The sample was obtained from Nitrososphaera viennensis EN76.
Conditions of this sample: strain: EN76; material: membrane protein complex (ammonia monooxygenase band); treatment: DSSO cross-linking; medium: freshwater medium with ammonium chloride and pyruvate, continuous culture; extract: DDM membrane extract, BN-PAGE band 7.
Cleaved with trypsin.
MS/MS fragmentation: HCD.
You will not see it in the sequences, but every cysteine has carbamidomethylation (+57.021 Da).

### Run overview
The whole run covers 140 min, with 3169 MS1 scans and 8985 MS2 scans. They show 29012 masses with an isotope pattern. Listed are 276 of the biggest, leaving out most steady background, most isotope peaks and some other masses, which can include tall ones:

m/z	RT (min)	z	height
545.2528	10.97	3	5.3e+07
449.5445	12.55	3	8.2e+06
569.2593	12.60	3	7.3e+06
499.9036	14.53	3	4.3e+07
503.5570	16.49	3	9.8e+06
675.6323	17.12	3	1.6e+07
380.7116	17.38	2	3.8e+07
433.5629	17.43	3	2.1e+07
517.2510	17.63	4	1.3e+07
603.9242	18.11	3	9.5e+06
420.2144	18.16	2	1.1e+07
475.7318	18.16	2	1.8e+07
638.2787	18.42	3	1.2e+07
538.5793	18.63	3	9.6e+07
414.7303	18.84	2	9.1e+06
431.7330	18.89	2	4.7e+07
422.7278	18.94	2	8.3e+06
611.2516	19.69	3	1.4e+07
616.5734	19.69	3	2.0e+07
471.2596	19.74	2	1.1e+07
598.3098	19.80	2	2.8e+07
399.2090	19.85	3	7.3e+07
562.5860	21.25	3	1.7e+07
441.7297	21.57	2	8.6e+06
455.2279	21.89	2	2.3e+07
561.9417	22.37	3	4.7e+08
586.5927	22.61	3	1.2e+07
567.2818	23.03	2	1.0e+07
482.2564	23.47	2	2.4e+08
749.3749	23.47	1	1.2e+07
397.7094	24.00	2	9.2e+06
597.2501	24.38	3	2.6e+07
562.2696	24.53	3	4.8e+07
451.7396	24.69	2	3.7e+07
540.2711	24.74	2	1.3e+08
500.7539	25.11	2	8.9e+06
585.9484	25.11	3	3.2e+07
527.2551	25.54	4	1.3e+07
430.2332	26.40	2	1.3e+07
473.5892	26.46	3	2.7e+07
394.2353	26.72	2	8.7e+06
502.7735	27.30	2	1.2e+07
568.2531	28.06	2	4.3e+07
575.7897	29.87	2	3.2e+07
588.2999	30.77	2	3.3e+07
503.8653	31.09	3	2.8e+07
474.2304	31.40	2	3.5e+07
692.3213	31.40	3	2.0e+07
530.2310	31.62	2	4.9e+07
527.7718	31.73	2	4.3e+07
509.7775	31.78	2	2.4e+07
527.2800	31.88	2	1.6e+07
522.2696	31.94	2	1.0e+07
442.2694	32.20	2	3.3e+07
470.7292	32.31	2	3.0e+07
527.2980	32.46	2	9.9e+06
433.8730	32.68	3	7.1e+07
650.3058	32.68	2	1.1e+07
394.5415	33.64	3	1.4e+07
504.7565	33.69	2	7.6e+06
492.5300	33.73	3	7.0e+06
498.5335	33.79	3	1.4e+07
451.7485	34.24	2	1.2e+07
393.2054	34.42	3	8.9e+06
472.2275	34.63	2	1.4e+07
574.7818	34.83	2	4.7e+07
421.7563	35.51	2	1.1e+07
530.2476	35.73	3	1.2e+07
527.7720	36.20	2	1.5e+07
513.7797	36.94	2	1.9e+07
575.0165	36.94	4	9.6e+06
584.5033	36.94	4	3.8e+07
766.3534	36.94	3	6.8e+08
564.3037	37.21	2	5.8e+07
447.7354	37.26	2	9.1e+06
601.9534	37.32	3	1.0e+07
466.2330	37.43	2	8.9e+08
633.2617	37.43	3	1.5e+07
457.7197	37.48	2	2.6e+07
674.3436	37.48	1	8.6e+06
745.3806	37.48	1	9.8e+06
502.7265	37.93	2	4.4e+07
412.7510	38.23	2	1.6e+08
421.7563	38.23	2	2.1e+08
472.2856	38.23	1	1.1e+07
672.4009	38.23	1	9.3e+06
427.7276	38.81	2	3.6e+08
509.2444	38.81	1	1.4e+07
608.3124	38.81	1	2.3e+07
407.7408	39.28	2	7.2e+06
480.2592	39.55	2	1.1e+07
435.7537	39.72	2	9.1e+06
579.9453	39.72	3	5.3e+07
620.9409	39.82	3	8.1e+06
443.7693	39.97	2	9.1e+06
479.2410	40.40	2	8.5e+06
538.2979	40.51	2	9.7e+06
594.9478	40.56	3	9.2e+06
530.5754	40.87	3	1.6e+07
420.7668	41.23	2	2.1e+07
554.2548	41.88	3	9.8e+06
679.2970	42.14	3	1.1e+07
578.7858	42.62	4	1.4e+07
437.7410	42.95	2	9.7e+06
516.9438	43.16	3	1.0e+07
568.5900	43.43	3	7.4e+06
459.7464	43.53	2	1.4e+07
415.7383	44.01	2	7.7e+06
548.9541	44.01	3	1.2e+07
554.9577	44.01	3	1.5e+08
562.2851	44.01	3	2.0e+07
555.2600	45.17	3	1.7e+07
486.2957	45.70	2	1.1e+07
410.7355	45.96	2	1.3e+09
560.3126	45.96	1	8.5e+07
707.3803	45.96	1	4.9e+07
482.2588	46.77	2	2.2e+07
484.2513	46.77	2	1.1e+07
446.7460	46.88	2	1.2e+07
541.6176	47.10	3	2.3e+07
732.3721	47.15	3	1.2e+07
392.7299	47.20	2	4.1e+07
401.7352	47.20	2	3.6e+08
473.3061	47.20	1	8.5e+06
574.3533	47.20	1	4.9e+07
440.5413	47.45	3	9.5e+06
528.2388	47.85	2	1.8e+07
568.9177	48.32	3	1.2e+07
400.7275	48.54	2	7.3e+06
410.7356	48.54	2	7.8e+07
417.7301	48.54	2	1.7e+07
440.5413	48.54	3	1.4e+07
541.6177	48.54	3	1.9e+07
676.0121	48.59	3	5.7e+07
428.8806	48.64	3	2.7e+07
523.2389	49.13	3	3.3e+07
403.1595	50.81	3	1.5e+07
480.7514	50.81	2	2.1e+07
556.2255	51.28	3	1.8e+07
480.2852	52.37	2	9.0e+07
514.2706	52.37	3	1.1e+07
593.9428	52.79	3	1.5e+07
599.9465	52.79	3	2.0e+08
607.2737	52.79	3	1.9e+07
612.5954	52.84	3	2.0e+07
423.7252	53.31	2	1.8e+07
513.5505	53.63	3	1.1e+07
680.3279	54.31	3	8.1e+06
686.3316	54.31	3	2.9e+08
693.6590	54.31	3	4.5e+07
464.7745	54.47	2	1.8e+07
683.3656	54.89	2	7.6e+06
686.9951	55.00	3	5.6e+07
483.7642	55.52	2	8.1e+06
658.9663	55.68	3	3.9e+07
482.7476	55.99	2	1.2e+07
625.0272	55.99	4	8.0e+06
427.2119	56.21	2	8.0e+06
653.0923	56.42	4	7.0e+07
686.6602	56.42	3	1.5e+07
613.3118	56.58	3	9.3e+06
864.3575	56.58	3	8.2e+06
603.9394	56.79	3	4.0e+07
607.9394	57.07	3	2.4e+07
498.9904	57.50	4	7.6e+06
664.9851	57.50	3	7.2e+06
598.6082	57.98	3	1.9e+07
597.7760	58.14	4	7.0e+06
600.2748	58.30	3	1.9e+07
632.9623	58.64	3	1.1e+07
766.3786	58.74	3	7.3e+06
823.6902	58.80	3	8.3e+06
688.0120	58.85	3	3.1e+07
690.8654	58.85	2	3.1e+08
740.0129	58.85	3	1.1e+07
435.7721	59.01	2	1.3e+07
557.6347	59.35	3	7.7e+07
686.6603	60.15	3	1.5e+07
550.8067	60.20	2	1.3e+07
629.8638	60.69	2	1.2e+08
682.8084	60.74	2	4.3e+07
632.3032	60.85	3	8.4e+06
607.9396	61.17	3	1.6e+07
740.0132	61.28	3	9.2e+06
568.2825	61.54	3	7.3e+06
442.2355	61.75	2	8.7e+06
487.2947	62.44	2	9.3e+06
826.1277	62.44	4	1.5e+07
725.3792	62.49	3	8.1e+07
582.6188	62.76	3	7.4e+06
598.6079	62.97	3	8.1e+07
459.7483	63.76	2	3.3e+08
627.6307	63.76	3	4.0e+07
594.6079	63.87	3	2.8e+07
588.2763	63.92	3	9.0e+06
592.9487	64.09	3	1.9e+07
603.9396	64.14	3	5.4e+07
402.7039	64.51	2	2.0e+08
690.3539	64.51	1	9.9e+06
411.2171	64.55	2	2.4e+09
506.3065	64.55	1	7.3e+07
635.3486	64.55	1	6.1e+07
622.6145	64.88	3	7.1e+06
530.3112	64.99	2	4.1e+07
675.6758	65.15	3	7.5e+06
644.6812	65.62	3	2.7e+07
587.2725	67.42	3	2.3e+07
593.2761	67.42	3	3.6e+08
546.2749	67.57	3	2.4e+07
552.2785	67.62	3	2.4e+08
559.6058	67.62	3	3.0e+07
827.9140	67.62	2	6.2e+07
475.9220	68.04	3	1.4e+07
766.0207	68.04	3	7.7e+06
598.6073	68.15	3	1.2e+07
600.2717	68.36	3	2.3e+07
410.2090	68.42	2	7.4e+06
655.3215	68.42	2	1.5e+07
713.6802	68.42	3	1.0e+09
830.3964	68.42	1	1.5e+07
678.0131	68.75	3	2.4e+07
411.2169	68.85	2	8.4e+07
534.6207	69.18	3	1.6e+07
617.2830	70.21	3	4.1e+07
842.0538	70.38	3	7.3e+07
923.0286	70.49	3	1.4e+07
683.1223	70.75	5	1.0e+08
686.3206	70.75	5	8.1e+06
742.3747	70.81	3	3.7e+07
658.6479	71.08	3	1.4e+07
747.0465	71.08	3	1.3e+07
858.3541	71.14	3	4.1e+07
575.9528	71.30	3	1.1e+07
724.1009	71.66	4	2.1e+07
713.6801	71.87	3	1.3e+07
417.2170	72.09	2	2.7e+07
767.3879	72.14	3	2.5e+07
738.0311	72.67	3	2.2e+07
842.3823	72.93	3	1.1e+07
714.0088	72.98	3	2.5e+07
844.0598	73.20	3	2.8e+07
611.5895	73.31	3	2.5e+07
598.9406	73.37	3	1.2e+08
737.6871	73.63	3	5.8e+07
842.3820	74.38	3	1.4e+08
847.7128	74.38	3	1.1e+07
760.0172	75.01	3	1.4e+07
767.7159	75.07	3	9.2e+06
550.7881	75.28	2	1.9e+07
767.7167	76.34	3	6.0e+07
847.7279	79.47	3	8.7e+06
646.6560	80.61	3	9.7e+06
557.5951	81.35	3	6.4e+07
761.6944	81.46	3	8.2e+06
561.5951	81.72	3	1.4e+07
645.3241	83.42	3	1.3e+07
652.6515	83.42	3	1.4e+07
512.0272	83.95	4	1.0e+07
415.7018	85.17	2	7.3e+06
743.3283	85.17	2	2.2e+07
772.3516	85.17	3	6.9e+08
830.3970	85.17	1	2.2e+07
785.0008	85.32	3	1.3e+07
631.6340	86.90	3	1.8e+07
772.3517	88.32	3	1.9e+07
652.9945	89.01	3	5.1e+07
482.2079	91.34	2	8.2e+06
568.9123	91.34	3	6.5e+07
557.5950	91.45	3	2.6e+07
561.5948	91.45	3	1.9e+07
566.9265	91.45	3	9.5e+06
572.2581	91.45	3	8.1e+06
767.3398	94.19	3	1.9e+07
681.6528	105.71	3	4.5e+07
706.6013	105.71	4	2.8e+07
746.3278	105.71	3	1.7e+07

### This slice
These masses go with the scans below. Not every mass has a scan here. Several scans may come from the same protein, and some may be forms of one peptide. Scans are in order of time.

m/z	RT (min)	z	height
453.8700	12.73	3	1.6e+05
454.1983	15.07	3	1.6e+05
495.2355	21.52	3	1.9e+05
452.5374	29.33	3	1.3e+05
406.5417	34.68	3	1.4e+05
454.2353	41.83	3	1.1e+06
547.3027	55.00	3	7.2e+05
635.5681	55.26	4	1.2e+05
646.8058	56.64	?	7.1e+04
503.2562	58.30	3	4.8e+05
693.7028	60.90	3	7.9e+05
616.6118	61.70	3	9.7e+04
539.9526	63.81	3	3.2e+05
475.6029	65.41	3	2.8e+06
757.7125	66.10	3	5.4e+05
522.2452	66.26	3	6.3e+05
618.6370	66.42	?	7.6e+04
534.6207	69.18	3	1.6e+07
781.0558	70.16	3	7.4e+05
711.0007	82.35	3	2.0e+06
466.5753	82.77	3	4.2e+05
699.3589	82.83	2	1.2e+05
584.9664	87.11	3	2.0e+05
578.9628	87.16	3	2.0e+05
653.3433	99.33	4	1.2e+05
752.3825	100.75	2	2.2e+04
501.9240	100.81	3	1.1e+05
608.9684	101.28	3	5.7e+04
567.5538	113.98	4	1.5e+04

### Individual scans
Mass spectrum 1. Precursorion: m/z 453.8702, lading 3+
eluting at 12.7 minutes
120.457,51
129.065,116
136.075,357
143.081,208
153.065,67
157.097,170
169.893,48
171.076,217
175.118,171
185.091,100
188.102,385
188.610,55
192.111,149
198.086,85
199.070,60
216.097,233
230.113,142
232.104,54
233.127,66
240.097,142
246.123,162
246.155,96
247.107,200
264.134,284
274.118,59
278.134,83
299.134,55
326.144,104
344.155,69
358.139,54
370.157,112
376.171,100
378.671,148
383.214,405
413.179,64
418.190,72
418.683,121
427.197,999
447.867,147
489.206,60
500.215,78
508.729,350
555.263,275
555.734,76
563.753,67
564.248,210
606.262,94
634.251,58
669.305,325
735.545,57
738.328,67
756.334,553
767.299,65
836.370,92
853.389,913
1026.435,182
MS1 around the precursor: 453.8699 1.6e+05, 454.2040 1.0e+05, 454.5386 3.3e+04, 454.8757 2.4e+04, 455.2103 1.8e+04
Peaks accounted for:
y8^2+ 427.20
y8 853.39
y7 756.33
y3 383.21
a2 188.10
imm. Y 136.08
y9^2+ 508.73
y6 669.31
y5 555.26
b2 216.10
y10-NH3^2+ 564.25
y1 175.12
int PS-CO 157.10
y3^2+ 192.11
y7^2+ 378.67
precursor-H2O^3+ 447.87
int TQ 230.11
y8-NH3^2+ 418.68
y7-NH3^2+ 370.16
b3-H2O 326.14
int PS 185.09
y2 246.16
b2-H2O 198.09
y5^2+ 278.13
y9-NH3^2+ 500.22
y8-H2O^2+ 418.19
b3 344.16
y7-H2O 738.33
y10-H2O^2+ 563.75
b2-NH3 199.07
b4-H2O 489.21
int PSN 299.13
Candidate peptides:
1. NTQYPSNGDHAR [confident]
Source protein: Uncharacterized protein (NVIE_023940, A0A060HNA3)

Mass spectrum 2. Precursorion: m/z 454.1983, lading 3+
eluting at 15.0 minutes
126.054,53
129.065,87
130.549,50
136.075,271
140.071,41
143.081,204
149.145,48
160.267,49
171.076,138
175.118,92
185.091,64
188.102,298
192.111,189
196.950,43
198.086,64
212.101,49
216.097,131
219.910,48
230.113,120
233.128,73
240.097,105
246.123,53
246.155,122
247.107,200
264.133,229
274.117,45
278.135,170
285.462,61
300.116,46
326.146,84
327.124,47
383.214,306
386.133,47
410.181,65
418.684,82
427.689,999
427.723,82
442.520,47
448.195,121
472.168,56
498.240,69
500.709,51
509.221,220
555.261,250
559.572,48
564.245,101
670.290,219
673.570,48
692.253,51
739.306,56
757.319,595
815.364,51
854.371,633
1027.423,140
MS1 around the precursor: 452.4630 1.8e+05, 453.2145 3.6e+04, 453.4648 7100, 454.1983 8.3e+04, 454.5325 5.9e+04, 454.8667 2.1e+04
Relative to scan 1, this peptide measures about 0.98 Da heavier. Recurring here: that scan's b2, y1, y2, y3, y3^2+, y5 and y5^2+. Shifted by that mass, divided by the ion's charge: that scan's y6 to 670.29, y7 to 757.32, y8 to 854.37, y8^2+ to 427.69, y9^2+ to 509.22.
Peaks accounted for:
y8^2+ 427.69
y8 854.37
y7 757.32
y3 383.21
a2 188.10
imm. Y 136.08
y5 555.26
y9^2+ 509.22
y6 670.29
y3^2+ 192.11
y5^2+ 278.14
b2 216.10
y2 246.16
precursor-H2O^3+ 448.20
int TQ 230.11
y10-H2O^2+ 564.25
y1 175.12
b3-H2O 326.15
y8-H2O^2+ 418.68
y4 498.24
b2-H2O 198.09
int PS 185.09
int PSN[+0.9840]GD 472.17
y7-H2O 739.31
y9-NH3^2+ 500.71
int TQ-H2O 212.10
int PSN[+0.9840] 300.12
Candidate peptides:
1. NTQYPSN[+0.9840]GDHAR [confident]
Source protein: Uncharacterized protein (NVIE_023940, A0A060HNA3)

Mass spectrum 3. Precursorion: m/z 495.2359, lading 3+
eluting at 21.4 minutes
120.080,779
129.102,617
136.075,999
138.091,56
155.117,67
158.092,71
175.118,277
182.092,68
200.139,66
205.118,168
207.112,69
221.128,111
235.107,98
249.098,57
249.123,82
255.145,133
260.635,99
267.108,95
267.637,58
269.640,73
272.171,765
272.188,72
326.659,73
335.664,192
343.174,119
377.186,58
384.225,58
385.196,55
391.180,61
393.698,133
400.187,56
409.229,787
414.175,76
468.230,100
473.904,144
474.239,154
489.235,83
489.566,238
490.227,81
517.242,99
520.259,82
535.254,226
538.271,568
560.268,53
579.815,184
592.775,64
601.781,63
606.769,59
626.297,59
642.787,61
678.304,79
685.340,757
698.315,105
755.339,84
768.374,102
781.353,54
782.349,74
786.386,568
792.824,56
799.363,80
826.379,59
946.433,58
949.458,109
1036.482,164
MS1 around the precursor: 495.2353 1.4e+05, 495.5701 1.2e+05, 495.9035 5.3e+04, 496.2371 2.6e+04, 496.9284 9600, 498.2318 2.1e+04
Peaks accounted for:
imm. Y 136.08
y3 409.23
imm. F 120.08
y2 272.17
y5 685.34
y4 538.27
y6 786.39
y1 175.12
precursor-NH3^3+ 489.57
b5 535.25
y3^2+ 205.12
y8 1036.48
precursor-CH4SO^3+ iso1 474.24
precursor-CH4SO^3+ 473.90
y2-NH3 255.15
y6^2+ 393.70
y5^2+ 343.17
int TF-CO 221.13
y7 949.46
b6 698.32
y6-H2O 768.37
y4-H2O^2+ 260.64
b5-H2O 517.24
int EH 267.11
precursor-H2O^3+ 489.24
y4-H2O 520.26
int TF 249.12
b7 799.36
y11^2+ 678.30
int FEH 414.18
y4^2+ 269.64
y1-NH3 158.09
b2 200.14
b7-H2O^2+ 391.18
y10^2+ 642.79
b10^2+ 606.77
b8 946.43
b4-CH4SO 384.23
int EH-H2O 249.10
b7^2+ 400.19
b7-H2O 781.35
Candidate peptides:
1. KATM[+15.9949]SYTFEHPR [confident]
Source protein: Uncharacterized protein (NVIE_023940, A0A060HNA3)

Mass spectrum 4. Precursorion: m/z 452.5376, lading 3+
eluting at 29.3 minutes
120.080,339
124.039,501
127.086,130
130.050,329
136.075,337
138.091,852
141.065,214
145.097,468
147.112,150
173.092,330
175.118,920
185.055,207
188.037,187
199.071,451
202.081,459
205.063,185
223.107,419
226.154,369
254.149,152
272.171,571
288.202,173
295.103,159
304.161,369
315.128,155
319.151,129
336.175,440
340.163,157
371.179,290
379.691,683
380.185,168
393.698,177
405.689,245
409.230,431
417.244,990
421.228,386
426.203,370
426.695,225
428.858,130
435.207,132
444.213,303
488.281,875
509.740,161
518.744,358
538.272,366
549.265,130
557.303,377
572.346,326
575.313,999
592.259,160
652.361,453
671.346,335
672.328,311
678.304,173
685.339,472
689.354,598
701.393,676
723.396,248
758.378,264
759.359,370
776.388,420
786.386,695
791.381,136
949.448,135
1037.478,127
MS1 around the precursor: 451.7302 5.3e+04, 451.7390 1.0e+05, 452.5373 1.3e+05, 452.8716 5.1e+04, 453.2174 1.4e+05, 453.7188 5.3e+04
Compared with scan 3, this peptide measures about 128.09 Da lighter. Recurring here: scan 3's y1, y2, y3, y4, y5, y6, y6^2+ and y7.
Peaks accounted for:
y1 175.12
y6 786.39
y2 272.17
y5 685.34
a2 145.10
y3 409.23
y4 538.27
y8^2+ 518.74
imm. F 120.08
imm. Y 136.08
b2 173.09
y6^2+ 393.70
precursor^2+ 678.30
y8-H2O^2+ 509.74
y9^2+ 592.26
y7 949.45
y10^3+ 428.86
Candidate peptides:
1. ATM[+15.9949]SYTFEHPR [confident]
Source protein: Uncharacterized protein (NVIE_023940, A0A060HNA3)

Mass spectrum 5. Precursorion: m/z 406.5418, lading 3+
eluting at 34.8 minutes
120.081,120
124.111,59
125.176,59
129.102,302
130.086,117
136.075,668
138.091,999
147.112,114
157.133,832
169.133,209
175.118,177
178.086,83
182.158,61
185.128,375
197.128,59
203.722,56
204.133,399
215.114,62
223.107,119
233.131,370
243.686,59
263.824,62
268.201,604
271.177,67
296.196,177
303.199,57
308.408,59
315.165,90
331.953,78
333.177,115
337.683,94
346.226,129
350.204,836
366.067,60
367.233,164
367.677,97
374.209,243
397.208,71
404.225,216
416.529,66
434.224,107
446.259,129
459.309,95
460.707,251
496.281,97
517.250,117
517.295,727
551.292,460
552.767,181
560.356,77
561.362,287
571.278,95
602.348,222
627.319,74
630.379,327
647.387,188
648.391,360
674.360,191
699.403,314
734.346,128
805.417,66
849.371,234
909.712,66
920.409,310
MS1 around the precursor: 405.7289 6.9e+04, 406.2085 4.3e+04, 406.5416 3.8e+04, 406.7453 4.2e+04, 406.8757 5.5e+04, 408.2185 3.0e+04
Peaks accounted for:
a2 157.13
imm. Y 136.08
b2 185.13
y8 920.41
y1-H2O 129.10
y8^2+ 460.71
y7 849.37
y10^2+ 552.77
y6 734.35
y1-NH3 130.09
y9^2+ 517.25
y1 147.11
y4 434.22
y6^2+ 367.68
y5 571.28
Candidate peptides:
1. LALADYHASEK [confident]
Source protein: Putative PilT domain protein/Type II secretion system protein E (NVIE_007780, A0A060HP73)

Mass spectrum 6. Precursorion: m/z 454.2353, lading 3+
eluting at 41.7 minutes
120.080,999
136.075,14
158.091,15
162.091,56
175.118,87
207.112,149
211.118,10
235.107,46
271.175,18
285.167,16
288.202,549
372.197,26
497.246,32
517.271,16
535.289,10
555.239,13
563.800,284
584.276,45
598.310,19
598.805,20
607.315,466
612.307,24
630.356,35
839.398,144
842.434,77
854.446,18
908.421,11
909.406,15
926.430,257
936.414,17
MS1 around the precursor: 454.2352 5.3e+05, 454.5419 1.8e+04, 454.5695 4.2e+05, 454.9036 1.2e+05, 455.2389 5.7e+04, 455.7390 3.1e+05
Peaks accounted for:
imm. F 120.08
y2 288.20
y11^2+ 607.32
y10^2+ 563.80
a2 207.11
y1 175.12
y7 842.43
b2 235.11
y5 630.36
int SGAR 372.20
y11-NH3^2+ 598.81
b6-H2O 598.31
y2-NH3 271.18
y4 517.27
int GAR 285.17
y1-NH3 158.09
int PDIND 555.24
y9^2+ 535.29
Candidate peptides:
1. FSGARPDINDIR [confident]
Source protein: Putative PilT domain protein/Type II secretion system protein E (NVIE_007780, A0A060HP73)

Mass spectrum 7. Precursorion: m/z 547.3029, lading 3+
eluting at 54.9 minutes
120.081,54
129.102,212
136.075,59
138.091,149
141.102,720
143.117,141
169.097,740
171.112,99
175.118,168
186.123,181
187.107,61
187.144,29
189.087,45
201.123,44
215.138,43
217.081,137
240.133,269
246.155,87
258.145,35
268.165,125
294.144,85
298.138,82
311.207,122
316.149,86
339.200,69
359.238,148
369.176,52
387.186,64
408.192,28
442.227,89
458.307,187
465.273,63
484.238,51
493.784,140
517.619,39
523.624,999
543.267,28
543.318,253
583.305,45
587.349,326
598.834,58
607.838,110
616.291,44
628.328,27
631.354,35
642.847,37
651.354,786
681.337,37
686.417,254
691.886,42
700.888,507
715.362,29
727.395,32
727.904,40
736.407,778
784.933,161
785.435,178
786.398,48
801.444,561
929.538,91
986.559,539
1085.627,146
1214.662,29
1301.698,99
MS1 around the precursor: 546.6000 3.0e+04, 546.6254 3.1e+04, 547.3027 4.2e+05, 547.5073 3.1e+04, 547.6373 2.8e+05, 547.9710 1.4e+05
Peaks accounted for:
y15^3+ 523.62
y12^2+ 651.35
y14^2+ 736.41
b2 169.10
a2 141.10
y7 801.44
y9 986.56
y13^2+ 700.89
y5 587.35
b3 240.13
y6 686.42
y10^2+ 543.32
y4 458.31
int GK 186.12
y15^2+ iso1 785.44
y1 175.12
y15^2+ 784.93
y3 359.24
y10 1085.63
int AV-CO 143.12
y9^2+ 493.78
int SE 217.08
int PAV 268.17
a4 311.21
y11^2+ 607.84
int AV 171.11
y12 1301.70
y8 929.54
y2 246.16
int VSE 316.15
int VSE-H2O 298.14
b4 339.20
int AVSE 387.19
y8^2+ 465.27
int VS 187.11
y11-H2O^2+ 598.83
int PAVSE 484.24
int PAVSEV 583.31
int SE-CO 189.09
y13-H2O^2+ 691.89
y12-NH3^2+ 642.85
int AVS 258.15
y14-H2O^2+ 727.40
y11 1214.66
Candidate peptides:
1. APAVSEVGKDVEVIAR [confident]
Source protein: Pyridoxal 5'-phosphate synthase subunit PdxT (pdxT, A0A060HQ20)

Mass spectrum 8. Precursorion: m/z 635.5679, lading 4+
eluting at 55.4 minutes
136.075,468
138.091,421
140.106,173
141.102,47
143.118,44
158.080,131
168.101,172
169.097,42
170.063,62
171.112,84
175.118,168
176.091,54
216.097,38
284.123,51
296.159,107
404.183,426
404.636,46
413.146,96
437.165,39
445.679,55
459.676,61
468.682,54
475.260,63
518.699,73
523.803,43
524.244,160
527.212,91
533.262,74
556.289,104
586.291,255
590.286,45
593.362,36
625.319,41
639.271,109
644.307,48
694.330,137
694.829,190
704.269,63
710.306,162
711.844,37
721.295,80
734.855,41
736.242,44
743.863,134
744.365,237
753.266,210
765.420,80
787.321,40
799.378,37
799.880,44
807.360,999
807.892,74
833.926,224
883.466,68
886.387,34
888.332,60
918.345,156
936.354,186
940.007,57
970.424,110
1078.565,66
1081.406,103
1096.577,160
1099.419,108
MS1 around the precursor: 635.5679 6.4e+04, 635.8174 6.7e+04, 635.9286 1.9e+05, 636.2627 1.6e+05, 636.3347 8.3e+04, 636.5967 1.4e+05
Peaks accounted for: none made
Candidate peptides: no reliable match

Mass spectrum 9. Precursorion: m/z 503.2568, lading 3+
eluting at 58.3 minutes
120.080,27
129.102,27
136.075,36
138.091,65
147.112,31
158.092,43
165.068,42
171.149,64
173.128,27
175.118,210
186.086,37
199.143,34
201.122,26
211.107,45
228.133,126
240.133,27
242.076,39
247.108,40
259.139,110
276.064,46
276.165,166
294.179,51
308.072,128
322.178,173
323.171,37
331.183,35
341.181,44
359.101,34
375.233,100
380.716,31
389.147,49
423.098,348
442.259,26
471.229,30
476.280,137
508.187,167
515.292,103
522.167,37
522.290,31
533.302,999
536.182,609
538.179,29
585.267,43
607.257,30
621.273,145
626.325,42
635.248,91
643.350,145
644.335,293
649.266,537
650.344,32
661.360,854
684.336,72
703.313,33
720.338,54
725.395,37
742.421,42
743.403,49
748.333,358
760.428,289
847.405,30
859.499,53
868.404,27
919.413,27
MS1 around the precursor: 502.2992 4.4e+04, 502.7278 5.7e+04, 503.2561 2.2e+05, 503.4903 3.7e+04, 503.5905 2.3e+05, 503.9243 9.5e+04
Peaks accounted for:
y5 533.30
y6 661.36
b4 536.18
b5 649.27
b6 748.33
b3 423.10
y6-NH3 644.34
y7 760.43
y1 175.12
y6-H2O^2+ 322.18
a4 508.19
y2 276.17
a5 621.27
y6-H2O 643.35
y4 476.28
b2 308.07
int VQ 228.13
y2-NH3 259.14
y5-H2O 515.29
y3 375.23
b6-CH4SO 684.34
int VV-CO 171.15
a6 720.34
y8 859.50
y7-NH3 743.40
int CDL 389.15
int CD 276.06
y1-NH3 158.09
b5-CH4SO 585.27
y7-H2O 742.42
int QG 186.09
y6^2+ 331.18
int VV 199.14
b3-CH4SO 359.10
y7^2+ 380.72
b7 847.41
int TV-CO 173.13
int TV 201.12
Candidate peptides:
1. M[+15.9949]CDLIVVQGTVTR [confident]
Source protein: NADH-quinone oxidoreductase subunit B (nuoB, A0A060HIR2)

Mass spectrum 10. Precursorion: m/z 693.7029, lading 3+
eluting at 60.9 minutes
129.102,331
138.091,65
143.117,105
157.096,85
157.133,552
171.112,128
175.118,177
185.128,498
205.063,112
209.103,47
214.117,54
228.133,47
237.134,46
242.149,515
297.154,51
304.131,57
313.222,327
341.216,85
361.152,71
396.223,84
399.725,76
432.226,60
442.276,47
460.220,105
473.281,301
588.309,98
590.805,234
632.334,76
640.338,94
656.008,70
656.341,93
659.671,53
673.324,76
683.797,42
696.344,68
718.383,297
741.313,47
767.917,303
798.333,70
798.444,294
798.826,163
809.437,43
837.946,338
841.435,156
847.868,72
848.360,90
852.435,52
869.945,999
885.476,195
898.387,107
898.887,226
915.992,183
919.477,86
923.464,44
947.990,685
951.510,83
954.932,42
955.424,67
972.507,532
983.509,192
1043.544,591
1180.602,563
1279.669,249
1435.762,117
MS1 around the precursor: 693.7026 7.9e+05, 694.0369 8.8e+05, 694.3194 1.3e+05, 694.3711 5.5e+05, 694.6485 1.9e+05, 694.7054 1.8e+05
Peaks accounted for:
y17^2+ 869.95
y19^2+ 947.99
y10 1043.54
y11 1180.60
a2 157.13
y9 972.51
b3 242.15
b2 185.13
y17-CH4SO^2+ 837.95
int GV-CO 129.10
a4 313.22
y15^2+ 767.92
y4 473.28
y14^2+ 718.38
y7 798.44
y12 1279.67
y11^2+ 590.81
y8 885.48
y20^2+ 983.51
y19-CH4SO^2+ 915.99
y1 175.12
y16^2+ 841.44
int AV 171.11
y14 1435.76
int GM[+15.9949] 205.06
int AV-CO 143.12
y5 588.31
y12^2+ 640.34
y20^3+ iso1 656.34
y18^2+ 919.48
b4 341.22
int GV 157.10
y20-CH4SO^2+ 951.51
y7^2+ 399.73
int GVGM[+15.9949] 361.15
y20^3+ 656.01
int VGM[+15.9949] 304.13
int GVG 214.12
int HA 209.10
int VQ 228.13
int VH 237.13
y16-CH4SO^2+ 809.44
Candidate peptides:
1. LAGVGM[+15.9949]VGVVHASSPLDAVQR [confident]
Source protein: Putative PilT domain protein/Type II secretion system protein E (NVIE_007780, A0A060HP73)

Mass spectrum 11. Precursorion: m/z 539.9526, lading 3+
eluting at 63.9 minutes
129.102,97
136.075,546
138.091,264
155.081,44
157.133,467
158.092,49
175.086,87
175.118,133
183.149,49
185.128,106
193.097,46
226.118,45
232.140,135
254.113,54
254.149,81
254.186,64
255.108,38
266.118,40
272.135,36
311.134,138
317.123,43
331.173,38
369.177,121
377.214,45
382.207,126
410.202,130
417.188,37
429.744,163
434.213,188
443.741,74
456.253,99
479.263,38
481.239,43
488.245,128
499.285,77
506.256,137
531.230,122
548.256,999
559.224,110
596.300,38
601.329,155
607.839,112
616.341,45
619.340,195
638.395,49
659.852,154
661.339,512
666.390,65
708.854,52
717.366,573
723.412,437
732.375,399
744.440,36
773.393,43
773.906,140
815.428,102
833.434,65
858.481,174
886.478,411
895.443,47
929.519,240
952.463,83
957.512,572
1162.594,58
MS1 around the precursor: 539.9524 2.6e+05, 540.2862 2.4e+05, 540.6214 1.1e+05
Peaks accounted for:
y4 548.26
y12^2+ 717.37
b9 957.51
imm. Y 136.08
y5 661.34
a2 157.13
b7 723.41
b8 886.48
y6 732.38
a9 929.52
y3 434.21
a8 858.48
y11^2+ 659.85
y13^2+ 773.91
y2 232.14
y1 175.12
y4-NH3 531.23
b2 185.13
b4 456.25
y8 952.46
b8^2+ 443.74
b6 666.39
y10 1162.59
y12-NH3^2+ 708.85
a6 638.40
y1-NH3 158.09
y7 895.44
int NW[+15.9949] 317.12
y4-NH3^2+ 266.12
y5^2+ 331.17
b9^2+ 479.26
y3-NH3 417.19
int DR 272.14
Candidate peptides:
1. ALDRPLGYAINW[+15.9949]GR [fairly confident]
Source protein: NADH-quinone oxidoreductase subunit B (nuoB, A0A060HIR2)

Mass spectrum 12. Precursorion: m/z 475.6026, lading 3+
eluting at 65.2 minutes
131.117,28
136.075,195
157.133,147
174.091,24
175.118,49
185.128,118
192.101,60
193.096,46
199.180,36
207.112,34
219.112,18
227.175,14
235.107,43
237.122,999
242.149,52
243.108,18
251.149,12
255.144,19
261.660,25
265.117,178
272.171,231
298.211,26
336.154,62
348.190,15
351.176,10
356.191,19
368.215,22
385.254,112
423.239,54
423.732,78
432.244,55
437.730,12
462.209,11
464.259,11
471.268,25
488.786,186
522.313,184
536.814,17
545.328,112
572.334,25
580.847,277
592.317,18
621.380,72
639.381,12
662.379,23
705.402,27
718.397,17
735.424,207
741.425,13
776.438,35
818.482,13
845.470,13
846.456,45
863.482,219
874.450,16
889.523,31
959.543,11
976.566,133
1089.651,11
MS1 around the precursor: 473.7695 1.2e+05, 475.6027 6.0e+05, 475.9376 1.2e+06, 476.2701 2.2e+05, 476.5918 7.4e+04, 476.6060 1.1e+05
Peaks accounted for:
a2 237.12
y10^2+ 580.85
y2 272.17
y7 863.48
y6 735.42
imm. Y 136.08
y8^2+ 488.79
y4 522.31
b2 265.12
int AL-CO 157.13
y8 976.57
int AL 185.13
y9^2+ 545.33
y3 385.25
y7-NH3^2+ 423.73
y5 621.38
b3 336.15
y7^2+ 432.24
int LQ 242.15
y1 175.12
y7-NH3 846.46
int YA 235.11
int LL-CO 199.18
int YA-CO 207.11
int ALL 298.21
y10-NH3^2+ 572.33
y4^2+ 261.66
y11^2+ 662.38
y6^2+ 368.22
y2-NH3 255.14
int LQN 356.19
int QN 243.11
y9-NH3^2+ 536.81
y6-NH3 718.40
int YAL 348.19
int LL 227.18
int HL 251.15
y8-NH3 959.54
int NVHL 464.26
y9 1089.65
int NVH 351.18
Candidate peptides:
1. TYALLQNVHLPR [confident]
Source protein: Uncharacterized protein (NVIE_023940, A0A060HNA3)

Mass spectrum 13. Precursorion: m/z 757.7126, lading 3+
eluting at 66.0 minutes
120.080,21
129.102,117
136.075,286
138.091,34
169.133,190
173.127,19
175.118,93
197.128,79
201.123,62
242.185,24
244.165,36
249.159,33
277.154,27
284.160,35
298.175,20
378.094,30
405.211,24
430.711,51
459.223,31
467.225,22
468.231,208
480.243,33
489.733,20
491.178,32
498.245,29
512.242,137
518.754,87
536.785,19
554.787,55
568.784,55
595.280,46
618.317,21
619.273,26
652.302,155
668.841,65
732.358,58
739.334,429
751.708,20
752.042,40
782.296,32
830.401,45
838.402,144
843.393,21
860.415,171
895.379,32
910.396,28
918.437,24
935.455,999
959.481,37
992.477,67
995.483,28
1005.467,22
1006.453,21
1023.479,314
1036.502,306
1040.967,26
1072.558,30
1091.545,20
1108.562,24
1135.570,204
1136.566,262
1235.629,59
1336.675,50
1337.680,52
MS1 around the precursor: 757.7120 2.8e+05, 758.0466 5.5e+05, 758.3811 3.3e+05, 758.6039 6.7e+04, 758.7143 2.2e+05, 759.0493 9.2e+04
Peaks accounted for:
y9 935.46
y7 739.33
b8 1023.48
y10 1036.50
imm. Y 136.08
b9 1136.57
y9^2+ 468.23
y11 1135.57
int PV-CO 169.13
b7 860.42
y6 652.30
y8 838.40
b8^2+ 512.24
y1 175.12
y10^2+ 518.75
int PV 197.13
b11^2+ 668.84
int VT 201.12
b10 1235.63
b6 732.36
b9^2+ 568.78
b11 iso1 1337.68
b7^2+ 430.71
b11 1336.68
y5 595.28
precursor-NH3^3+ 752.04
b8-CH4SO 959.48
int PVS 284.16
int YI-CO 249.16
int DM[+15.9949]DI 491.18
y9-H2O^2+ 459.22
b9-CH4SO 1072.56
int DM[+15.9949]D 378.09
a8 995.48
int YI 277.15
b5 619.27
int IQY 405.21
b2 242.19
a9 1108.56
y9-NH3 918.44
y3 467.23
b8-H2O 1005.47
b10^2+ 618.32
b7-NH3 843.39
b8-NH3 1006.45
precursor-H2O^3+ 751.71
int VTP 298.18
int VT-CO 173.13
Candidate peptides:
1. LKDM[+15.9949]DIQYIVTPVSGGAYER [confident]
Source protein: Uncharacterized protein (NVIE_021730, A0A060HLV0)

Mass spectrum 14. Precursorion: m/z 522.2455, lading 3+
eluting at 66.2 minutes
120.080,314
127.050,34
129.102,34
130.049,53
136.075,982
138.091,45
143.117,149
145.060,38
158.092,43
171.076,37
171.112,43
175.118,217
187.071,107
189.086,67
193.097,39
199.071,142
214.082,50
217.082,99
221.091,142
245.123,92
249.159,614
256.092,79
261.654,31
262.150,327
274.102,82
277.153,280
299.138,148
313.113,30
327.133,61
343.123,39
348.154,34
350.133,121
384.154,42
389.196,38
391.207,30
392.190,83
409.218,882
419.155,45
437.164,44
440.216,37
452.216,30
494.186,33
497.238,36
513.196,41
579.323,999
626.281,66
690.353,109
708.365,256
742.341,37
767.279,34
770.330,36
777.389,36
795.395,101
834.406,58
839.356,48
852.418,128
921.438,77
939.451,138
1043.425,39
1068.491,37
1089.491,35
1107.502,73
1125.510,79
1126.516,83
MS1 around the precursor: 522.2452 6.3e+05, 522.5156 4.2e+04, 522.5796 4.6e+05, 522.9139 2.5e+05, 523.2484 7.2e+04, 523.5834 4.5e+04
Peaks accounted for:
y5 579.32
imm. Y 136.08
y3 409.22
a2 249.16
y2 262.15
imm. F 120.08
b2 277.15
y6 708.37
y1 175.12
int GL-CO 143.12
int YY-CO 299.14
int ES-H2O 199.07
int YG 221.09
y9 939.45
y8 852.42
int YGE 350.13
y6-H2O 690.35
int GE 187.07
y7 795.40
int ES 217.08
y2-NH3 245.12
y3-NH3 392.19
y11 iso1 1126.52
int GES 274.10
y11 1125.51
int GES-H2O 256.09
y9-H2O 921.44
y11-H2O 1107.50
int ES-CO 189.09
b5 626.28
int YY 327.13
y8-H2O 834.41
b8-H2O 839.36
int YGES 437.16
int GL 171.11
y1-NH3 158.09
int YYG 384.15
int YYGE 513.20
b10 1043.43
int YG-CO 193.10
int SG 145.06
y7-H2O^2+ 389.20
y10 1068.49
a7 742.34
b3 440.22
b4 497.24
b7 770.33
y7-H2O 777.39
int SG-H2O 127.05
y4^2+ 261.65
y3-H2O 391.21
Candidate peptides:
1. IYYGESGSEGLFSR [confident]
Source protein: Uncharacterized protein (NVIE_005910, A0A060HGU1)

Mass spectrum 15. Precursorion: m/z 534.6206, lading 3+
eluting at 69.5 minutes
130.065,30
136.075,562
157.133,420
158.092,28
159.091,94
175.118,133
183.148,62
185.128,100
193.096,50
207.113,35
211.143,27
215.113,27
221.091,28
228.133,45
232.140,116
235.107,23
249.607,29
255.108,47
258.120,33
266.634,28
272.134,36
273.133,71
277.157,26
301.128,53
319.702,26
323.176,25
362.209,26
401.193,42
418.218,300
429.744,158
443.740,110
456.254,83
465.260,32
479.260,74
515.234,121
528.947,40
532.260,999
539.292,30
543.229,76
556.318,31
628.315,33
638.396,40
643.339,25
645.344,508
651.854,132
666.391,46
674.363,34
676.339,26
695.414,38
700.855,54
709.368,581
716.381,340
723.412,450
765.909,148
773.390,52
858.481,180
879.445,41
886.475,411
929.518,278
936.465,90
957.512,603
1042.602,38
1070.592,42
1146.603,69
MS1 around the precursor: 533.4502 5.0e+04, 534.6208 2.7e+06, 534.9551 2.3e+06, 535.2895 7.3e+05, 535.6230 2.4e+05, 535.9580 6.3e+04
Against scan 11, the neutral mass is about 16.00 Da lighter. The peaks in common include scan 11's b6, b7, b8, b8^2+, b9, b9^2+, y1 and y2. Moved by the same mass, divided by the ion's charge: that scan's y3 to 418.22, y4 to 532.26, y5 to 645.34, y5^2+ to 323.18, y6 to 716.38.
Peaks accounted for:
y4 532.26
b9 957.51
y12^2+ 709.37
imm. Y 136.08
y5 645.34
b7 723.41
a2 157.13
b8 886.48
y6 716.38
y3 418.22
a9 929.52
a8 858.48
y13^2+ 765.91
y1 175.12
y11^2+ 651.85
y4-NH3 515.23
y2 232.14
b8^2+ 443.74
b2 185.13
imm. W 159.09
y8 936.47
b4 456.25
b9^2+ 479.26
int NW-CO 273.13
y10 1146.60
int PL-CO 183.15
y12-NH3^2+ 700.86
int NW 301.13
int GY-CO 193.10
b6 666.39
int IN 228.13
b10 1070.59
y3-NH3 401.19
y7 879.45
precursor-NH3^3+ 528.95
a6 638.40
a10 1042.60
a7 695.41
int DR 272.13
int YA-CO 207.11
y5-NH3 628.32
y4-NH3^2+ 258.12
y1-NH3 158.09
y4^2+ 266.63
int GY 221.09
int PL 211.14
y2-NH3 215.11
b7^2+ 362.21
b5^2+ 277.16
y11-NH3^2+ 643.34
y5^2+ 323.18
int YA 235.11
Candidate peptides:
1. ALDRPLGYAINWGR [confident]
Source protein: NADH-quinone oxidoreductase subunit B (nuoB, A0A060HIR2)

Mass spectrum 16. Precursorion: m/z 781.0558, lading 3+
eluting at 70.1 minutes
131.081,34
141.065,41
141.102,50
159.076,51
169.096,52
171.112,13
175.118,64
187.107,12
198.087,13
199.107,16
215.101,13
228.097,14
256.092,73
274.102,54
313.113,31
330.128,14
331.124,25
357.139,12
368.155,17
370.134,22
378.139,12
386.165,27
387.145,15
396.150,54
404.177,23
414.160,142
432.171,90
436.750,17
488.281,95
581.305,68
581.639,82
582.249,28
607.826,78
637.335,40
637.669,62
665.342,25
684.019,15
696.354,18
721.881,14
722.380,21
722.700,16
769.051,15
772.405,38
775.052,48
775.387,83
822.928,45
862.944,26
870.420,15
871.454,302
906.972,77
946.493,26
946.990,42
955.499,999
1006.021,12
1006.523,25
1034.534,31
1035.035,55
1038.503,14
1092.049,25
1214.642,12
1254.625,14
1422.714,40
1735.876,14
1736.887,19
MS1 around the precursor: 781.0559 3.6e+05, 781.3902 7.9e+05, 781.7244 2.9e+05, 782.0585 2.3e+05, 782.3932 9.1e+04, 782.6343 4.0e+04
Peaks accounted for:
y17^2+ 955.50
y15^2+ 871.45
b5-H2O 414.16
y4 488.28
b5 432.17
precursor-NH3^3+ 775.39
y10^2+ 607.83
y16^2+ 906.97
b3-H2O 256.09
y1 175.12
y19^2+ iso1 1035.04
b3 274.10
int PA 169.10
b2 159.08
int PA-CO 141.10
precursor-H2O^3+ 775.05
y14^2+ 822.93
y17-NH3^2+ 946.99
b2-H2O 141.07
y13^2+ 772.41
a2 131.08
y19^2+ 1034.53
b4-H2O 313.11
b7-H2O 582.25
y17-H2O^2+ 946.49
y15-NH3^2+ 862.94
y20^2+ 1092.05
y11^2+ 665.34
y18^2+ iso1 1006.52
b4 331.12
a5 404.18
y12^2+ iso1 722.38
y7^2+ 436.75
int TP 199.11
y12^2+ 721.88
int TP-CO 171.11
int DV 215.10
int DV-CO 187.11
y10 1214.64
y18^2+ 1006.02
Candidate peptides:
1. GTDGTPAPTTLDVQDRIDAIER [confident]
Source protein: Uncharacterized protein (NVIE_005910, A0A060HGU1)

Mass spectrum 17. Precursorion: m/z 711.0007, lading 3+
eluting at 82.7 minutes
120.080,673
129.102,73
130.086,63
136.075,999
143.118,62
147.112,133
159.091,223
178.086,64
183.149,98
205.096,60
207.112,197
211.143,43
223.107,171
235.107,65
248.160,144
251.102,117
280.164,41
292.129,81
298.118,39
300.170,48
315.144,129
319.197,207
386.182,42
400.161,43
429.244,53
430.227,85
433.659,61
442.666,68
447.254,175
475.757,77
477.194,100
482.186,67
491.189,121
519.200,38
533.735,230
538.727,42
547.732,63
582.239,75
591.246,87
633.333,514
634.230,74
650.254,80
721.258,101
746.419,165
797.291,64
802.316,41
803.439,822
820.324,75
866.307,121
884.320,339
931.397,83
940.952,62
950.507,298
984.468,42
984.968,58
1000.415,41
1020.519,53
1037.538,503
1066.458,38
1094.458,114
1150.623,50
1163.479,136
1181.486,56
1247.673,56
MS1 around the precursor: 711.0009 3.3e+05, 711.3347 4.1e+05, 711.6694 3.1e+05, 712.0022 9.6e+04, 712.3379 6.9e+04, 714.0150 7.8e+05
Peaks accounted for:
imm. Y 136.08
y7 803.44
imm. F 120.08
y5 633.33
y9 1037.54
b7 884.32
y8 950.51
imm. W 159.09
y3 319.20
int SF-CO 207.11
y4 447.25
a2 223.11
y6 746.42
y2 248.16
b10-H2O 1163.48
y1 147.11
int WQ 315.14
b7-H2O 866.31
b8^2+ 491.19
b2 251.10
b9 1094.46
int PL-CO 183.15
b10^2+ 591.25
y4-NH3 430.23
int SFG 292.13
b5 650.25
y8^2+ 475.76
b10-H2O^2+ 582.24
b7-CH4SO 820.32
y1-H2O 129.10
b7^2+ 442.67
b8-H2O^2+ 482.19
int SF 235.11
b6 797.29
b9^2+ 547.73
y1-NH3 130.09
y16^2+ 940.95
b7-H2O^2+ 433.66
int FG 205.10
y17^2+ iso1 984.97
b10 1181.49
y11 1247.67
y4-H2O 429.24
y9-NH3 1020.52
y10 1150.62
int LW 300.17
int PL 211.14
int DFH 400.16
int WQA 386.18
y17^2+ 984.47
b9-H2O^2+ 538.73
int FHM[+15.9949]S 519.20
a9 1066.46
Candidate peptides:
1. YSDFHM[+15.9949]SPLSFGLWQATK [confident]
Source protein: Uncharacterized protein (NVIE_005910, A0A060HGU1)

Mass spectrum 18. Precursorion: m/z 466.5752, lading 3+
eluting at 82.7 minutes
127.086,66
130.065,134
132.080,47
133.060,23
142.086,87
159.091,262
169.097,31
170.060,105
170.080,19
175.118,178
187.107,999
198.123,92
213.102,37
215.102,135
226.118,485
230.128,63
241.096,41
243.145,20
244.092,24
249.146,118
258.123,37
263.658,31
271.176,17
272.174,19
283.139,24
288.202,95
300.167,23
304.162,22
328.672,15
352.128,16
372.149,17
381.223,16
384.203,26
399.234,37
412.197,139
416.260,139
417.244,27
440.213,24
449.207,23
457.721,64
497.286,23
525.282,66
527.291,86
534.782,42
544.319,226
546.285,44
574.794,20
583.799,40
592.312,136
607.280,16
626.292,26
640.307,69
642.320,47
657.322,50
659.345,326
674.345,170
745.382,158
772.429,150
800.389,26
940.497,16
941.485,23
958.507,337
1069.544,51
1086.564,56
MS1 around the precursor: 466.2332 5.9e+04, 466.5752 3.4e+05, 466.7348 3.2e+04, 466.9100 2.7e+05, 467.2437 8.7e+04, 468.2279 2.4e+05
Peaks accounted for:
a2 187.11
int PQ 226.12
y7 958.51
y5 659.35
imm. W 159.09
y4 544.32
y1 175.12
y6 772.43
y3 416.26
int PQW 412.20
y9^2+ 592.31
b2 215.10
y2 288.20
int PQ-CO 198.12
y4-NH3 527.29
int PQWLD 640.31
int PQWL 525.28
y8 1086.56
y8-NH3 1069.54
y5-NH3 642.32
y8-H2O^2+ 534.78
y9-NH3^2+ 583.80
y3-NH3 399.23
b5 626.29
int DQ 244.09
b4 440.21
int WL 300.17
y7-NH3 941.49
int WL-CO 272.17
int DQQ 372.15
y2-NH3 271.18
y7-H2O 940.50
Candidate peptides:
1. DVPQWLDQQIR [confident]
Source protein: Uncharacterized protein (NVIE_005910, A0A060HGU1)

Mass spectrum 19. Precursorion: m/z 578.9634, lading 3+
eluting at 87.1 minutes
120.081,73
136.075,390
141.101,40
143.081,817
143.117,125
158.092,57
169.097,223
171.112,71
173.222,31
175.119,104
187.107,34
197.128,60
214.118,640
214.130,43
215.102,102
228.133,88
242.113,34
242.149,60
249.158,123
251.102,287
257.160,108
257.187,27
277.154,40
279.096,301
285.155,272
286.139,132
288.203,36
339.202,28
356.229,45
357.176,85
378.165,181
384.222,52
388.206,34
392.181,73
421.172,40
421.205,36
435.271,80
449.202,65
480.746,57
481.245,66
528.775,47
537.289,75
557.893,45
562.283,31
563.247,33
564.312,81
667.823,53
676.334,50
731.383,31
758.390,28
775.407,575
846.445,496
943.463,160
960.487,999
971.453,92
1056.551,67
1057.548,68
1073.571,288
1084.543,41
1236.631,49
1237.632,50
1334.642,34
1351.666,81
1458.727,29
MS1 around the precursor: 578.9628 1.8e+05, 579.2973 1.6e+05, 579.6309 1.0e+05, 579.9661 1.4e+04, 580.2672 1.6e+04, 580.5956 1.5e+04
Peaks accounted for:
b2 143.08
b3 214.12
y8 846.45
imm. Y 136.08
int DY 279.10
y10 1073.57
int DY-CO 251.10
b4 285.16
int VDY 378.17
int AVD 286.14
int AV-CO 143.12
int YL-CO 249.16
a4 257.16
y1 175.12
int VD 215.10
int LN 228.13
int AAVD 357.18
y4 564.31
y12 1351.67
y3 435.27
y10^2+ 537.29
int DYL 392.18
imm. F 120.08
int AV 171.11
y10-NH3 iso1 1057.55
y10-NH3 1056.55
b6-H2O 481.25
int AVDY 449.20
int AAV 242.15
y9^2+ 480.75
y1-NH3 158.09
y12-NH3^2+ 667.82
b5 384.22
y12^2+ 676.33
y11 iso1 1237.63
y11 1236.63
y10-NH3^2+ 528.78
a5 356.23
int YL 277.15
y2 288.20
y12-NH3 1334.64
y7^2+ 388.21
int VD-CO 187.11
Candidate peptides:
1. AAAAVDYLNAGT[-18.0106]AEFLR [fairly confident]
Source protein: Acetyl-CoA/propionyl-CoA carboxylase, biotin carboxylation subunit (accC, A0A060HJZ9)

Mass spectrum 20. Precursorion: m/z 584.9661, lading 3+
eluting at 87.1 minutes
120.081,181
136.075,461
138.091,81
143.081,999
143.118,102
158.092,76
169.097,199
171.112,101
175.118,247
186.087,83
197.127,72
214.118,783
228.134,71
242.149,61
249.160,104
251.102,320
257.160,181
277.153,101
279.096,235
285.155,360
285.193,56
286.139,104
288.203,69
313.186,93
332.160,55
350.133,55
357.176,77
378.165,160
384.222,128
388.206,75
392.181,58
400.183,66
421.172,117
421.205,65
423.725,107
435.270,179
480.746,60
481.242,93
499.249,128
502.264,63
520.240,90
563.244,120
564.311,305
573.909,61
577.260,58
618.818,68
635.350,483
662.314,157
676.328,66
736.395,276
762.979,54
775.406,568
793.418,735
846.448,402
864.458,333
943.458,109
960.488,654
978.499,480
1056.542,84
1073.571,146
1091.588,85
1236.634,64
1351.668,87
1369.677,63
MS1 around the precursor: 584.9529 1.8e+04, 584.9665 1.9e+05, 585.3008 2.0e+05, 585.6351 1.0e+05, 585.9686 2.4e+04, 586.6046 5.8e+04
Relative to scan 19, the neutral mass is about 18.01 Da heavier. Shared peaks include scan 19's b2, b3, b4, b5, y1, y2, y3 and y4. Moved by the same mass: scan 19's y8 to 864.46, y10 to 1091.59, y12 to 1369.68.
Peaks accounted for:
b2 143.08
b3 214.12
y7 793.42
y5 635.35
y9 978.50
imm. Y 136.08
y8-H2O 846.45
b4 285.16
y8 864.46
int DY-CO 251.10
y4 564.31
y6 736.40
y1 175.12
int DY 279.10
imm. F 120.08
a4 257.16
y3 435.27
int VDY 378.17
b7 662.31
y10-H2O 1073.57
b5 384.22
b6 499.25
b10-NH3 943.46
y8-H2O^2+ 423.73
int YL-CO 249.16
int AVD 286.14
int AV-CO 143.12
int AV 171.11
int YL 277.15
b6-H2O 481.24
int AAAV 313.19
y12-H2O 1351.67
y10 1091.59
int NA 186.09
int AAVD 357.18
y1-NH3 158.09
y7-H2O^2+ 388.21
int LN 228.13
y2 288.20
y11-H2O^2+ 618.82
y12-H2O^2+ 676.33
y11-H2O 1236.63
y12 1369.68
int AAV 242.15
y9-H2O^2+ 480.75
int DYL 392.18
Candidate peptides:
1. AAAAVDYLNAGTAEFLR [confident]
Source protein: Acetyl-CoA/propionyl-CoA carboxylase, biotin carboxylation subunit (accC, A0A060HJZ9)

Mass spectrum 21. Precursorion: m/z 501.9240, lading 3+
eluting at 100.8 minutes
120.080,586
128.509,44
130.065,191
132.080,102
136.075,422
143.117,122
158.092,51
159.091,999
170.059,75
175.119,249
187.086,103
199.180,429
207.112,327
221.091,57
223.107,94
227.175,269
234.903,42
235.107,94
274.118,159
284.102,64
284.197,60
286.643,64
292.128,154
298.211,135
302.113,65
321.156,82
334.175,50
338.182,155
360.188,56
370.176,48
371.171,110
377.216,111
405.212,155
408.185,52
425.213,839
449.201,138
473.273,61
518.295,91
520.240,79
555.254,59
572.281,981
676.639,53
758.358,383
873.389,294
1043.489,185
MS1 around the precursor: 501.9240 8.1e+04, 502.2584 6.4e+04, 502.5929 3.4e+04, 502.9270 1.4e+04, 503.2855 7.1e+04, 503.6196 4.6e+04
Peaks accounted for:
imm. W 159.09
y4 572.28
y3 425.21
imm. F 120.08
a2 199.18
imm. Y 136.08
y5 758.36
int AY-CO 207.11
y6 873.39
b2 227.18
y1 175.12
y8 1043.49
int DW-CO 274.12
y2 338.18
int LAYG 405.21
int AYG 292.13
int YGID 449.20
b3 298.21
y5-NH3^2+ 371.17
int AY 235.11
b5 518.30
y2-NH3 321.16
int DW 302.11
y4^2+ 286.64
y4-NH3 555.25
int YG 221.09
y3-NH3 408.19
y1-NH3 158.09
int YGI 334.18
Candidate peptides:
1. ILAYGIDWFSYR [confident]
Source protein: Uncharacterized protein (NVIE_021730, A0A060HLV0)

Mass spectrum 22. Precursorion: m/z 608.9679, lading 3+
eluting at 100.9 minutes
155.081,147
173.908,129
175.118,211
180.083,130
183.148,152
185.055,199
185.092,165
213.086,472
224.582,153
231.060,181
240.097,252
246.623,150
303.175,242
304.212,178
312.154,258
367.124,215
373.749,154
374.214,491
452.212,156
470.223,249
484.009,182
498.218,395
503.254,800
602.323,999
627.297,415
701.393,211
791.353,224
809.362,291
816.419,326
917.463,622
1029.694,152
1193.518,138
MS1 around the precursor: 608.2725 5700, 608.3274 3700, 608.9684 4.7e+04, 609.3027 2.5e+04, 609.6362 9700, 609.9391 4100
Peaks accounted for:
y5 602.32
y4 503.25
y8 917.46
y3 374.21
int PD 213.09
int PDVVTD 627.30
b5 498.22
y7 816.42
b8 809.36
int PDV 312.15
a5 470.22
y2 303.18
b8-H2O 791.35
b4-H2O 367.12
y6 701.39
y1 175.12
b2 231.06
int PD-CO 185.09
int GP 155.08
Candidate peptides:
1. DDGPIPDVVTDVVEAQR [confident]
Source protein: Ornithine cyclodeaminase (NVIE_014030, A0A060HJE4)

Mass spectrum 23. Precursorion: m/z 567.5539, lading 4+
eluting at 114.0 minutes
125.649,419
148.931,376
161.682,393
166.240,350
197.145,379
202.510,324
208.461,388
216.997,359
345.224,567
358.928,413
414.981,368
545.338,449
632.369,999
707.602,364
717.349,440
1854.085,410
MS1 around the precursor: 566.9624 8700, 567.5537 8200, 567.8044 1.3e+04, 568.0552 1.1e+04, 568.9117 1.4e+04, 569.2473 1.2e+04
Peaks accounted for:
y6 632.37
y3 345.22
y5 545.34
b12-H2O^2+ 717.35
Candidate peptides:
1. QFLTEIYRDDVAALSSILGR [tentative]
Source protein: Putative Sulfotransferase domain protein (NVIE_021720, A0A060HTL7), if the peptide is right

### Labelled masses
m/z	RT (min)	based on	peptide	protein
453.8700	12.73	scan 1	NTQYPSNGDHAR	Uncharacterized protein (A0A060HNA3)
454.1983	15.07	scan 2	NTQYPSN[+0.9840]GDHAR	Uncharacterized protein (A0A060HNA3)
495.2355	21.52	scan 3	KATM[+15.9949]SYTFEHPR	Uncharacterized protein (A0A060HNA3)
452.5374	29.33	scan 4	ATM[+15.9949]SYTFEHPR	Uncharacterized protein (A0A060HNA3)
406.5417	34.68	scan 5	LALADYHASEK	Putative PilT domain protein/Type II secretion system protein E (A0A060HP73)
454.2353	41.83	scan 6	FSGARPDINDIR	Putative PilT domain protein/Type II secretion system protein E (A0A060HP73)
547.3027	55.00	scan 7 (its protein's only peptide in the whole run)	APAVSEVGKDVEVIAR	pdxT (rests on one peptide)
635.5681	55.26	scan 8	unassigned	-
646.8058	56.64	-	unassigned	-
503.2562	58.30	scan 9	M[+15.9949]CDLIVVQGTVTR	nuoB
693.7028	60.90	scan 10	LAGVGM[+15.9949]VGVVHASSPLDAVQR	Putative PilT domain protein/Type II secretion system protein E (A0A060HP73)
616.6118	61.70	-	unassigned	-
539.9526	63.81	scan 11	ALDRPLGYAINW[+15.9949]GR	nuoB
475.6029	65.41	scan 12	TYALLQNVHLPR	Uncharacterized protein (A0A060HNA3)
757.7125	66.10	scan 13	LKDM[+15.9949]DIQYIVTPVSGGAYER	Uncharacterized protein (A0A060HLV0)
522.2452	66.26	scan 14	IYYGESGSEGLFSR	Uncharacterized protein (A0A060HGU1)
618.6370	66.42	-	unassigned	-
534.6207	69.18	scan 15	ALDRPLGYAINWGR	nuoB
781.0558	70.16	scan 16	GTDGTPAPTTLDVQDRIDAIER	Uncharacterized protein (A0A060HGU1)
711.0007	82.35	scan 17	YSDFHM[+15.9949]SPLSFGLWQATK	Uncharacterized protein (A0A060HGU1)
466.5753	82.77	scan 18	DVPQWLDQQIR	Uncharacterized protein (A0A060HGU1)
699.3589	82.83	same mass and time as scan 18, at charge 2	DVPQWLDQQIR	Uncharacterized protein (A0A060HGU1)
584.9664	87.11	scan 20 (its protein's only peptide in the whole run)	AAAAVDYLNAGTAEFLR	accC (rests on one peptide)
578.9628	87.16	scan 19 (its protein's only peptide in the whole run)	AAAAVDYLNAGT[-18.0106]AEFLR	accC (rests on one peptide)
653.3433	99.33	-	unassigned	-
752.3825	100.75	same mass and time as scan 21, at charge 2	ILAYGIDWFSYR	Uncharacterized protein (A0A060HLV0)
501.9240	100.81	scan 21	ILAYGIDWFSYR	Uncharacterized protein (A0A060HLV0)
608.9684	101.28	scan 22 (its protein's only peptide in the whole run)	DDGPIPDVVTDVVEAQR	Ornithine cyclodeaminase (A0A060HJE4) (rests on one peptide)
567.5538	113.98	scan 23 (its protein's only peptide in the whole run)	QFLTEIYRDDVAALSSILGR (uncertain)	Putative Sulfotransferase domain protein (A0A060HTL7), if the peptide is right (rests on one peptide)

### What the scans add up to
- Scans 1, 2, 3, 4 and 12: 4 peptides of Uncharacterized protein (NVIE_023940, A0A060HNA3). These scans cover residues 184-195, 327-338 and 497-508 of its 549 residues.
- Scans 5, 6 and 10: 3 peptides of Putative PilT domain protein/Type II secretion system protein E (NVIE_007780, A0A060HP73). These scans cover residues 75-86, 242-252 and 351-371 of its 606 residues.
- Scans 9, 11 and 15: 2 peptides of NADH-quinone oxidoreductase subunit B (nuoB, A0A060HIR2). These scans cover residues 27-40 and 82-94 of its 173 residues.
- Scans 13 and 21: 2 peptides of Uncharacterized protein (NVIE_021730, A0A060HLV0). These scans cover residues 667-678 and 711-730 of its 764 residues.
- Scans 14, 16, 17 and 18: 4 peptides of Uncharacterized protein (NVIE_005910, A0A060HGU1). These scans cover residues 111-128, 474-487, 650-660 and 869-890 of its 976 residues.